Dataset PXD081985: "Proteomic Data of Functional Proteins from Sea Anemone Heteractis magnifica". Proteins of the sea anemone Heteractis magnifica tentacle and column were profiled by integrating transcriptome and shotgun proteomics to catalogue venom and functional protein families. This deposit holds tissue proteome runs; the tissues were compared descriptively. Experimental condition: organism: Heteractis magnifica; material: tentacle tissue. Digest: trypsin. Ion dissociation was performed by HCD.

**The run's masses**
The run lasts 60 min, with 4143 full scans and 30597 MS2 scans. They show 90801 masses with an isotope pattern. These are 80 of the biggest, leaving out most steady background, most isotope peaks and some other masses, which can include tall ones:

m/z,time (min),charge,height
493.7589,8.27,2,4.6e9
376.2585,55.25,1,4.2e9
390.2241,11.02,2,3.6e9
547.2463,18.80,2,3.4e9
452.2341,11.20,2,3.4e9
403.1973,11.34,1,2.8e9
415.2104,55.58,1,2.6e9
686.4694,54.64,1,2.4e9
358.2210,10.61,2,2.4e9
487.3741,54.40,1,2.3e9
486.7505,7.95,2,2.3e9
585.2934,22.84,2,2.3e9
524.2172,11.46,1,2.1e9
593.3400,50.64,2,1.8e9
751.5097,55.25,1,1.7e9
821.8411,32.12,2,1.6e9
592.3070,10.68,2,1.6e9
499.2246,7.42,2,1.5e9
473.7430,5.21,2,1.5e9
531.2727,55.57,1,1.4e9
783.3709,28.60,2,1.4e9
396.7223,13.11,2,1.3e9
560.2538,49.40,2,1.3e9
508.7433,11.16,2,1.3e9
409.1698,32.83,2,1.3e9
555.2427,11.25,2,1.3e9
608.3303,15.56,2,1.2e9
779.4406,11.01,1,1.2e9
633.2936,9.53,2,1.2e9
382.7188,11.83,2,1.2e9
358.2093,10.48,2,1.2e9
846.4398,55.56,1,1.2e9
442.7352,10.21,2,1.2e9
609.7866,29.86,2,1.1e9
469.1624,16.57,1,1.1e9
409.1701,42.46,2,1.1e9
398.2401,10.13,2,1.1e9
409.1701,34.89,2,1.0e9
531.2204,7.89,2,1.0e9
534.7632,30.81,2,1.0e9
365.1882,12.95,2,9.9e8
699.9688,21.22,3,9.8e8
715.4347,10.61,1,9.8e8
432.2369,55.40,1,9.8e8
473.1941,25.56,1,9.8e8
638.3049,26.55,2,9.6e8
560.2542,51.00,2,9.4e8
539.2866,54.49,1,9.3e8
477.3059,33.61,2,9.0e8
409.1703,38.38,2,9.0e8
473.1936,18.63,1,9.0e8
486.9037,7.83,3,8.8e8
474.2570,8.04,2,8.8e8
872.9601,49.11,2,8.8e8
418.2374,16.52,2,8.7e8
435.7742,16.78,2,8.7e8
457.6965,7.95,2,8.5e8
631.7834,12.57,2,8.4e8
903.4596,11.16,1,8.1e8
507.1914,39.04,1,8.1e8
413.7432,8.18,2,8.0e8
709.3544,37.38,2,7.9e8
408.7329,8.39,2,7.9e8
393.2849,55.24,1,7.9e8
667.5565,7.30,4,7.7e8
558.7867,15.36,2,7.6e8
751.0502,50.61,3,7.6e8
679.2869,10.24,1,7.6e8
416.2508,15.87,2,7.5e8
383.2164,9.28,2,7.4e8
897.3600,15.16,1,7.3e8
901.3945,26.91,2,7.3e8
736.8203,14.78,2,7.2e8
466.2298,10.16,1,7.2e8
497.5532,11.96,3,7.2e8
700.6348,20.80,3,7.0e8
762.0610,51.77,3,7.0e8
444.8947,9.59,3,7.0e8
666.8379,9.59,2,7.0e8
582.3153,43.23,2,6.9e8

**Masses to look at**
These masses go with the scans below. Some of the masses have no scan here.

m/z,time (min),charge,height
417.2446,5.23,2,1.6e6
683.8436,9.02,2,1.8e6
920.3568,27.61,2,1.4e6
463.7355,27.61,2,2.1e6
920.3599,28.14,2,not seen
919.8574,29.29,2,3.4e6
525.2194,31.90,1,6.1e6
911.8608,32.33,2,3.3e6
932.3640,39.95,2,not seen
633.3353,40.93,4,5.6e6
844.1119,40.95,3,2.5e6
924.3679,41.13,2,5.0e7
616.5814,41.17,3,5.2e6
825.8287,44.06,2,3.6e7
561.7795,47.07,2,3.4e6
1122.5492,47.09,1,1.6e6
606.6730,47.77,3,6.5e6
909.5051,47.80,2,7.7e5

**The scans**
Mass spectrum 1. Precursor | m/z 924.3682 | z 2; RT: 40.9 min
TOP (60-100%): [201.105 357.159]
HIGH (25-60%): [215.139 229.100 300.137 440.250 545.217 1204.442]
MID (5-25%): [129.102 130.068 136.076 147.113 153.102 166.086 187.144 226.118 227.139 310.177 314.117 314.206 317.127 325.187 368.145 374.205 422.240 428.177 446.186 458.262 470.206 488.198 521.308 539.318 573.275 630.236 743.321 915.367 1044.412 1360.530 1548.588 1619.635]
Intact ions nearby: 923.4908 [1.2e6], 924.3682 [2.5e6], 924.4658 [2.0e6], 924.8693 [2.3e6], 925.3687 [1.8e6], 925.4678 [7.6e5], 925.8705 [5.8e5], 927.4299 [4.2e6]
Peptide candidates: {"(+26.02)-AMAGMGVC(+57.02)EGDLC(+57.02)C(+57.02)YK": "highly likely"}
Identified fragments:
y1 +K 147.113
y2 +Y 310.177
y3 +C(+57.02) 470.206
y4 +C(+57.02) 630.236
y5 +L 743.321
y7 +GD 915.367
y8 +E 1044.412
y9 +C(+57.02) 1204.442
y11 +GV 1360.530
y13 +GM 1548.588
y14 +A 1619.635
b2 +(+26.02)-AM 229.100
b3 +A 300.137
b4 +G 357.159
b5 +M 488.198
b6 +G 545.217
y1-H2O 129.102
a2 201.105
internal GVC(+57.02) 317.127
imm Y 136.076

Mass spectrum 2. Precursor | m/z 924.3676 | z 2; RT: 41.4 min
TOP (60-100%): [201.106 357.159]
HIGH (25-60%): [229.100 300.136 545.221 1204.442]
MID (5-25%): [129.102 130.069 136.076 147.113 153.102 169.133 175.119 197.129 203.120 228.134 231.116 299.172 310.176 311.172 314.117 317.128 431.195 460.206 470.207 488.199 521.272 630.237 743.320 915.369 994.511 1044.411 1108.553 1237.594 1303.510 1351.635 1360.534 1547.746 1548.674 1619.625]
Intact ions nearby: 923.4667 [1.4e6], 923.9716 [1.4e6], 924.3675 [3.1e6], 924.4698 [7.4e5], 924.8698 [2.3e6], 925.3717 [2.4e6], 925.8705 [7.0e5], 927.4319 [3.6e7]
The same precursor as scan 1. Shared peaks include that scan's y3, y4, y5, y7, y8, y9, y11 and y14.
Peptide candidates: {"(+26.02)-AMAGMGVC(+57.02)EGDLC(+57.02)C(+57.02)YK": "highly likely"}
Identified fragments:
y1 +K 147.113
y2 +Y 310.176
y3 +C(+57.02) 470.207
y4 +C(+57.02) 630.237
y5 +L 743.320
y7 +GD 915.369
y8 +E 1044.411
y9 +C(+57.02) 1204.442
y10 +V 1303.510
y11 +G 1360.534
y14 +AGM 1619.625
b2 +(+26.02)-AM 229.100
b3 +A 300.136
b4 +G 357.159
b5 +M 488.199
b6 +G 545.221
y1-H2O 129.102
a2 201.106
a5 460.206
internal GVC(+57.02) 317.128
imm Y 136.076

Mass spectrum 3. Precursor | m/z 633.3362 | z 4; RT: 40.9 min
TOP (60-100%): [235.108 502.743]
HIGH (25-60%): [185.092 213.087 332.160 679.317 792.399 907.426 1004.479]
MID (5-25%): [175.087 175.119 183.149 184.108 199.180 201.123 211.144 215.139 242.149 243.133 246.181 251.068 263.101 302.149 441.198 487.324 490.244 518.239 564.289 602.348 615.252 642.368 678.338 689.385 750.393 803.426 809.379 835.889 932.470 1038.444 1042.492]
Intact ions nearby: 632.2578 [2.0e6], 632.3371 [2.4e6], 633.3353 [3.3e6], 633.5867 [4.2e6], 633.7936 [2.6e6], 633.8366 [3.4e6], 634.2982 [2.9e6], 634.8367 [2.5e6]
Peptide candidates: {"IKELEELLHQHEVENSDLQVK": "highly likely"}
Identified fragments:
y2 +VK 246.181
y4 +LQ 487.324
y5 +D 602.348
y6 +S 689.385
y7 +N 803.426
y8 +E 932.470
b12²⁺ 750.393

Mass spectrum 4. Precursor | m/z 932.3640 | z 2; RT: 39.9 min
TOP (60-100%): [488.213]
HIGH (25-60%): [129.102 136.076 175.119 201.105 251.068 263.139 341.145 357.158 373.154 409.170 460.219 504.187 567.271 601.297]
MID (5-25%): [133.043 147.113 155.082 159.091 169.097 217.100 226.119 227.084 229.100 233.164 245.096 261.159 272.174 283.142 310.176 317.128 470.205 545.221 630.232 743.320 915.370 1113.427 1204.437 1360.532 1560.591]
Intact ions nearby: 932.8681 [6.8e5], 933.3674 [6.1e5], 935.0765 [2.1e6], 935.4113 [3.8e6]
Compared with scan 1, the neutral mass is about 15.99 Da heavier. Shared peaks include scan 1's y1, y2, y3, y4, y5, y7, y9 and y11. Moved by the same mass: scan 1's b5 to 504.187.
Peptide candidates: {"(+26.02)-AMAGM(+15.99)GVC(+57.02)EGDLC(+57.02)C(+57.02)YK": "more likely than not", "(+26.02)-AM(+15.99)AGMGVC(+57.02)EGDLC(+57.02)C(+57.02)YK": "less likely"}
The site of the modification is ambiguous.
Identified fragments, assuming the first:
y1 +K 147.113
y2 +Y 310.176
y3 +C(+57.02) 470.205
y4 +C(+57.02) 630.232
y5 +L 743.320
y7 +GD 915.370
y9 +C(+57.02)E 1204.437
y11 +GV 1360.532
b2 +(+26.02)-AM 229.100
b4 +AG 357.158
b5 +M(+15.99) 504.187
y1-H2O 129.102
a2 201.105
internal GVC(+57.02) 317.128
imm C(cam) 133.043
imm Y 136.076

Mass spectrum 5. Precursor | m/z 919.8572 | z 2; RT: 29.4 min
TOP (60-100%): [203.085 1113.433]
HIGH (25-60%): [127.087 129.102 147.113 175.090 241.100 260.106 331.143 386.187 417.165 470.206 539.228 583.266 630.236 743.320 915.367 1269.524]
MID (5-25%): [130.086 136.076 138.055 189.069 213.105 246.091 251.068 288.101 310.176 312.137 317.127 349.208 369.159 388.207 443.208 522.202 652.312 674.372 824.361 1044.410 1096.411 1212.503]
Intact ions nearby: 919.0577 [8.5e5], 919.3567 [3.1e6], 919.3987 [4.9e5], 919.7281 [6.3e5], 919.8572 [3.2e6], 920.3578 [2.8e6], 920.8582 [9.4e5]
Peptide candidates: {"AMAGM(+15.99)GVC(+57.02)EGDLC(+57.02)C(+57.02)YK as its M+1 isotope": "almost certain"}
Identified fragments:
y1 +K 147.113
y2 +Y 310.176
y3 +C(+57.02) 470.206
y4 +C(+57.02) 630.236
y5 +L 743.320
y7 +GD 915.367
y8 +E 1044.410
b2 +AM 203.085
b4 +AG 331.143
y1-H2O 129.102
y1-NH3 130.086
a2 175.090
internal MAG 260.106
internal GVC(+57.02) 317.127
imm Y 136.076

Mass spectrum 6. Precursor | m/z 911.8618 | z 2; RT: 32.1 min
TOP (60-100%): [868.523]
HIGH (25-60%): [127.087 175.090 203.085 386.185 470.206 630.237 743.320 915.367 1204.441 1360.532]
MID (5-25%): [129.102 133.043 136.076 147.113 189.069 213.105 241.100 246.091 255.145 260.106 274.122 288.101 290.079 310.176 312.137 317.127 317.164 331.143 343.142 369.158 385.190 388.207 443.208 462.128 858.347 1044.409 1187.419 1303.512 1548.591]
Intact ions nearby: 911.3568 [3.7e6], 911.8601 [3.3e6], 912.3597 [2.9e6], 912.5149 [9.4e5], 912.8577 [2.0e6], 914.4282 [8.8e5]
Peptide candidates: {"AMAGMGVC(+57.02)EGDLC(+57.02)C(+57.02)YK as its M+1 isotope": "almost certain"}
Identified fragments:
y1 +K 147.113
y2 +Y 310.176
y3 +C(+57.02) 470.206
y4 +C(+57.02) 630.237
y5 +L 743.320
y6 +D 858.347
y7 +G 915.367
y8 +E 1044.409
y9 +C(+57.02) 1204.441
y10 +V 1303.512
y11 +G 1360.532
y13 +GM 1548.591
b2 +AM 203.085
b3 +A 274.122
b4 +G 331.143
y1-H2O 129.102
y9-NH3 1187.419
a2 175.090
internal GM 189.069
internal GMG 246.091
internal VC(+57.02) 260.106
internal C(+57.02)E 290.079
internal GVC(+57.02) 317.127
internal C(+57.02)EGD 462.128
imm C(cam) 133.043
imm Y 136.076

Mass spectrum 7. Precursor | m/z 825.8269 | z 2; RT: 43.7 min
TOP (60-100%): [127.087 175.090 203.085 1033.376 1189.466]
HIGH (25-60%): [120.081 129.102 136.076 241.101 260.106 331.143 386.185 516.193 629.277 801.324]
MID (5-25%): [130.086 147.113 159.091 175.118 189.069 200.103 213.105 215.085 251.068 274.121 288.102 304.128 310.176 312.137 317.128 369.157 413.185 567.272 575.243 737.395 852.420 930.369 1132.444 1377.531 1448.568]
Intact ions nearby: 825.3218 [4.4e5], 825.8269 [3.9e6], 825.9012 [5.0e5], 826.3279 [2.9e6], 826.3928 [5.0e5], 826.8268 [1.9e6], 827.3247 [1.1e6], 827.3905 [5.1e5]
Peptide candidates: {"AMAGMGVCEGDLCCYK": "almost certain"}
Identified fragments:
y1 +K 147.113
y2 +Y 310.176
y3 +C 413.185
y4 +C 516.193
y5 +L 629.277
y7 +GD 801.324
y8 +E 930.369
y9 +C 1033.376
y10 +V 1132.444
y11 +G 1189.466
y13 +GM 1377.531
y14 +A 1448.568
b2 +AM 203.085
b3 +A 274.121
b4 +G 331.143
y1-H2O 129.102
y1-NH3 130.086
a2 175.090
internal GM 189.069
internal MAG 260.106
internal AGMG 317.128
imm Y 136.076

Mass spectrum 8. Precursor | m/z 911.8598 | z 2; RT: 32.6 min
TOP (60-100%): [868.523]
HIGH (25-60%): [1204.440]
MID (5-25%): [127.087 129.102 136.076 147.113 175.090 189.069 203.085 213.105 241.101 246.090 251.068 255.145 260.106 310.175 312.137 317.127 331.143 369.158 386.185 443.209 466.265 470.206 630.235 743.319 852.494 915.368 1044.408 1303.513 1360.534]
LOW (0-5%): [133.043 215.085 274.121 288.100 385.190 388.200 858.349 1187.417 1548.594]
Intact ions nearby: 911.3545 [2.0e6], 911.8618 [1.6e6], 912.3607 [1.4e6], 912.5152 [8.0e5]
Peptide candidates: {"AMAGMGVC(+57.02)EGDLC(+57.02)C(+57.02)YK as its M+1 isotope": "almost certain"}
Identified fragments:
y1 +K 147.113
y2 +Y 310.175
y3 +C(+57.02) 470.206
y4 +C(+57.02) 630.235
y5 +L 743.319
y6 +D 858.349
y7 +G 915.368
y8 +E 1044.408
y9 +C(+57.02) 1204.440
y10 +V 1303.513
y11 +G 1360.534
y13 +GM 1548.594
b2 +AM 203.085
b3 +A 274.121
b4 +G 331.143
y1-H2O 129.102
y9-NH3 1187.417
a2 175.090
internal GM 189.069
internal GMG 246.090
internal VC(+57.02) 260.106
internal GVC(+57.02) 317.127
imm C(cam) 133.043
imm Y 136.076

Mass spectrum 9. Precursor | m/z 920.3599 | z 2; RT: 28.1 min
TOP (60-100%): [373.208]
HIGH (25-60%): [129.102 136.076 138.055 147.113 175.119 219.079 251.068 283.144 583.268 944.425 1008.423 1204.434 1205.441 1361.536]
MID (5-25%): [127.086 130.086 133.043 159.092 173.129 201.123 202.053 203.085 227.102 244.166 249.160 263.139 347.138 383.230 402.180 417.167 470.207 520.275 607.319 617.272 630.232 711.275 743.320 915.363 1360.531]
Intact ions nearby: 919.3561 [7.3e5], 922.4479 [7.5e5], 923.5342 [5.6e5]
Peptide candidates: {"AM(+15.99)AGMGVC(+57.02)EGDLC(+57.02)C(+57.02)YK as its M+2 isotope": "highly likely"}
Identified fragments:
y1 +K 147.113
y3 +C(+57.02)Y 470.207
y4 +C(+57.02) 630.232
y5 +L 743.320
y7 +GD 915.363
y9 +C(+57.02)E 1204.434
y11 +GV 1360.531
b2 +AM(+15.99) 219.079
b4 +AG 347.138
y1-H2O 129.102
y1-NH3 130.086
imm C(cam) 133.043
imm Y 136.076
y9 iso1 1205.441
y11 iso1 1361.536

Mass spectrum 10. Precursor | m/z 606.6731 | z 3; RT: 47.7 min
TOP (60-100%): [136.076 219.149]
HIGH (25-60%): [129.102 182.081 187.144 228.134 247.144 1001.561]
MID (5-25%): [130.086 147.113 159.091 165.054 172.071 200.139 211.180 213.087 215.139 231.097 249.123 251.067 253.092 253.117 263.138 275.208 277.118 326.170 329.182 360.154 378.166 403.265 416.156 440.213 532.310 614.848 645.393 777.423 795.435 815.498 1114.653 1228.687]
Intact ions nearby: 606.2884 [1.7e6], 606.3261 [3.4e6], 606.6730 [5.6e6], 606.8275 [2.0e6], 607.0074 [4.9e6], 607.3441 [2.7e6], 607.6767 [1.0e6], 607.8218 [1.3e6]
Peptide candidates: {"VFETINLGEGLIEQKK": "almost certain"}
Identified fragments:
y1 +K 147.113
y2 +K 275.208
y3 +Q 403.265
y4 +E 532.310
y5 +I 645.393
y7 +GL 815.498
y9 +GE 1001.561
y10 +L 1114.653
y11 +N 1228.687
y11²⁺ 614.848
b2 +VF 247.144
y1-H2O 129.102
y1-NH3 130.086
y14-H2O²⁺ 777.423
a2 219.149
internal TI-CO 187.144
internal IN-CO 200.139
internal ET-H2O 213.087
internal TI 215.139
internal IN 228.134
internal ET 231.097
internal FE-CO 249.123
internal FE 277.118
internal TIN 329.182
internal FET-H2O 360.154
internal FET 378.166

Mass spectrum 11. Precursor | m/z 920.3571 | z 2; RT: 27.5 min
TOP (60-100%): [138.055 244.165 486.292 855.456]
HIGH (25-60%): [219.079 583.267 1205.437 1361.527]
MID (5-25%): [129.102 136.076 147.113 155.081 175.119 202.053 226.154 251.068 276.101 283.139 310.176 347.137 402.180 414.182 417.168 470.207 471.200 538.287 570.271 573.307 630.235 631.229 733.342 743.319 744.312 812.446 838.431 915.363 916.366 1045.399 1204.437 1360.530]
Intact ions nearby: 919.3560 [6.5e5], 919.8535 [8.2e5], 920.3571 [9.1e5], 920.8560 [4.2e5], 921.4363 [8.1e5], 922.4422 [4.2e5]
Peptide candidates: {"AM(+15.99)AGMGVC(+57.02)EGDLC(+57.02)C(+57.02)YK as its M+2 isotope": "almost certain"}
Identified fragments:
y1 +K 147.113
y2 +Y 310.176
y3 +C(+57.02) 470.207
y4 +C(+57.02) 630.235
y5 +L 743.319
y7 +GD 915.363
y9 +C(+57.02)E 1204.437
y11 +GV 1360.530
b2 +AM(+15.99) 219.079
b4 +AG 347.137
y1-H2O 129.102
b2-CH4SO 155.081
b4-CH4SO 283.139
b5-CH4SO 414.182
b6-CH4SO 471.200
b7-CH4SO 570.271
b10-CH4SO 916.366
imm Y 136.076
y9 iso1 1205.437
y11 iso1 1361.527

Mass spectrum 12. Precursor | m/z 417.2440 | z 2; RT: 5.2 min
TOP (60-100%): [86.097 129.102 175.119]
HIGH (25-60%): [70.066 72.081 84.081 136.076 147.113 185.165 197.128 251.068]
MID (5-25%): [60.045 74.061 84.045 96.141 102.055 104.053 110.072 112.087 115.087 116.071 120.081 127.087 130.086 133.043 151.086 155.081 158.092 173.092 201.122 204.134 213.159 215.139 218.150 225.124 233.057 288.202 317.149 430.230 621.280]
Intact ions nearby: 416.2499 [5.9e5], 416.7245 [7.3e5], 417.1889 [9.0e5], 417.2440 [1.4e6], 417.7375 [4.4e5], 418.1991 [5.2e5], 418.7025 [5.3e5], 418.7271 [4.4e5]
Peptide candidates: unassigned

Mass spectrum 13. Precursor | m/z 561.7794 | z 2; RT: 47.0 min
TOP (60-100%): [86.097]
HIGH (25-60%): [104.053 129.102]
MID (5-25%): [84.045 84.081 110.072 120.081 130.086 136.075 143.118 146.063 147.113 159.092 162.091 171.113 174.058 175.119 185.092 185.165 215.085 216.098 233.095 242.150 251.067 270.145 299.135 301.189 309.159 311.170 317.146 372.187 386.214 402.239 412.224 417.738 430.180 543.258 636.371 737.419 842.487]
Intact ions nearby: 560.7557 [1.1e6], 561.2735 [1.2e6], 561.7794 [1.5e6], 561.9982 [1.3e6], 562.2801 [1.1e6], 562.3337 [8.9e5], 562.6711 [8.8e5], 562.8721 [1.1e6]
Peptide candidates: {"(+42.01)-MDPTAFATVK": "almost certain"}
Identified fragments:
y1 +K 147.113
y6 636.371
y7 +T 737.419
y8²⁺ +P 417.738
b1 +(+42.01)-M 174.058
y1-H2O 129.102
y1-NH3 130.086
a1 146.063
internal PTA 270.145
imm K-NH3 84.081
imm M 104.053
imm F 120.081

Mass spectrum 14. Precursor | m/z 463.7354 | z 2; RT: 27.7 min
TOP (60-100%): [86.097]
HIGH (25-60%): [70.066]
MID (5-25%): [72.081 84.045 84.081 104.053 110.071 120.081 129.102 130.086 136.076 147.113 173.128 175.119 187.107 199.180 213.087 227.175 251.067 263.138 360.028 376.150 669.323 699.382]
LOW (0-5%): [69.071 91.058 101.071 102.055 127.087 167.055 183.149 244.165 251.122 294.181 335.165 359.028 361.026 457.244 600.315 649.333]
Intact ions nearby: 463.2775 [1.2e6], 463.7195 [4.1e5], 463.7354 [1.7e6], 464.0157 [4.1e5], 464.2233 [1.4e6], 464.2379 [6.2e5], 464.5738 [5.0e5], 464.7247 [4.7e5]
Peptide candidates: {"SGIPDYFK": "more likely than not"}
Identified fragments:
y1 +K 147.113
y2 +F 294.181
y3 +Y 457.244
y5 +PD 669.323
y5²⁺ 335.165
y1-H2O 129.102
y1-NH3 130.086
internal PD 213.087
internal PDY 376.150
imm P 70.066
imm K-NH3 84.081
imm L/I 86.097
imm F 120.081
imm Y 136.076

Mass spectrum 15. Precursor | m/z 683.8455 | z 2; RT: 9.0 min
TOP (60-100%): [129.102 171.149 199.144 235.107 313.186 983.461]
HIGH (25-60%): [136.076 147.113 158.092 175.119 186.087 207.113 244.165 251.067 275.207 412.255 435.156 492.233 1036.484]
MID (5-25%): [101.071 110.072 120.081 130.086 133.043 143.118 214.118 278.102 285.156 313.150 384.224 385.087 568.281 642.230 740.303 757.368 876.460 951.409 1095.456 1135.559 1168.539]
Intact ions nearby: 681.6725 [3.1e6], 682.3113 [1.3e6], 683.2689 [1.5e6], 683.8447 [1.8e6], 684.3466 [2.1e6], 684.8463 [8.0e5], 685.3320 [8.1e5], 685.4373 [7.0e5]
Peptide candidates: {"VVNAPEGC(+57.02)QPAPK": "almost certain"}
Identified fragments:
y1 +K 147.113
y2 +P 244.165
y4 +PA 412.255
y7 +GC(+57.02)Q 757.368
y9 +PE 983.461
y9²⁺ 492.233
y11 +NA 1168.539
b2 +VV 199.144
b3 +N 313.186
b4 +A 384.224
y1-H2O 129.102
y1-NH3 130.086
y10-H2O 1036.484
a2 171.149
internal NA-CO 158.092
internal NA 186.087
internal VN 214.118
internal VNA 285.156
imm Q 101.071
imm C(cam) 133.043

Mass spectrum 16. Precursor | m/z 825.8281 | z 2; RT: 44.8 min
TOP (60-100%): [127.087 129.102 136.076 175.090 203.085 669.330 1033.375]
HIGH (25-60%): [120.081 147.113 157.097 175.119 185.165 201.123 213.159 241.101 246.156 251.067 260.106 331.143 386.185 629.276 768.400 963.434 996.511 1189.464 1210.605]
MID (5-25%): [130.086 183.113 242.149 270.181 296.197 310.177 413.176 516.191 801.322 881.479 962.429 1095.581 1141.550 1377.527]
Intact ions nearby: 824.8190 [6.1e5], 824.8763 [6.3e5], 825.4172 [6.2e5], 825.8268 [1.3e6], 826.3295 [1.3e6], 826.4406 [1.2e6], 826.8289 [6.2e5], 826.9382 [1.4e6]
Same precursor as scan 7. Recurring here: that scan's y1, y2, y4, y5, y7, y9, y11 and y13.
Peptide candidates: {"AMAGMGVCEGDLCCYK": "almost certain"}
Identified fragments:
y1 +K 147.113
y2 +Y 310.177
y4 +CC 516.191
y5 +L 629.276
y7 +GD 801.322
y9 +CE 1033.375
y11 +GV 1189.464
y13 +GM 1377.527
b2 +AM 203.085
b4 +AG 331.143
y1-H2O 129.102
y1-NH3 130.086
a2 175.090
internal MAG 260.106
imm Y 136.076

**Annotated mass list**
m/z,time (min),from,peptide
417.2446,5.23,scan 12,no label
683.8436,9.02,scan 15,VVNAPEGC(+57.02)QPAPK
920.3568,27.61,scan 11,AM(+15.99)AGMGVC(+57.02)EGDLC(+57.02)C(+57.02)YK as its M+2 isotope
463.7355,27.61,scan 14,SGIPDYFK (uncertain)
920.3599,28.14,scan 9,AM(+15.99)AGMGVC(+57.02)EGDLC(+57.02)C(+57.02)YK as its M+2 isotope
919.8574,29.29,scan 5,AMAGM(+15.99)GVC(+57.02)EGDLC(+57.02)C(+57.02)YK as its M+1 isotope
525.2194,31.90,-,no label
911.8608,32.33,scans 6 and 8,AMAGMGVC(+57.02)EGDLC(+57.02)C(+57.02)YK as its M+1 isotope
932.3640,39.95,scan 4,(+26.02)-AMAGM(+15.99)GVC(+57.02)EGDLC(+57.02)C(+57.02)YK (site uncertain)
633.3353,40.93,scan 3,IKELEELLHQHEVENSDLQVK
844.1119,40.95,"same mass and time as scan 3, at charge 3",IKELEELLHQHEVENSDLQVK
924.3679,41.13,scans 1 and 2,(+26.02)-AMAGMGVC(+57.02)EGDLC(+57.02)C(+57.02)YK
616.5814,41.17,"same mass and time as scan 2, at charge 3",(+26.02)-AMAGMGVC(+57.02)EGDLC(+57.02)C(+57.02)YK
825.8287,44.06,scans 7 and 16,AMAGMGVCEGDLCCYK
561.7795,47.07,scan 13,(+42.01)-MDPTAFATVK
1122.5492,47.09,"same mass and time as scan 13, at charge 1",(+42.01)-MDPTAFATVK
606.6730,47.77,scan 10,VFETINLGEGLIEQKK
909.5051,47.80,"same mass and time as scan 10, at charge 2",VFETINLGEGLIEQKK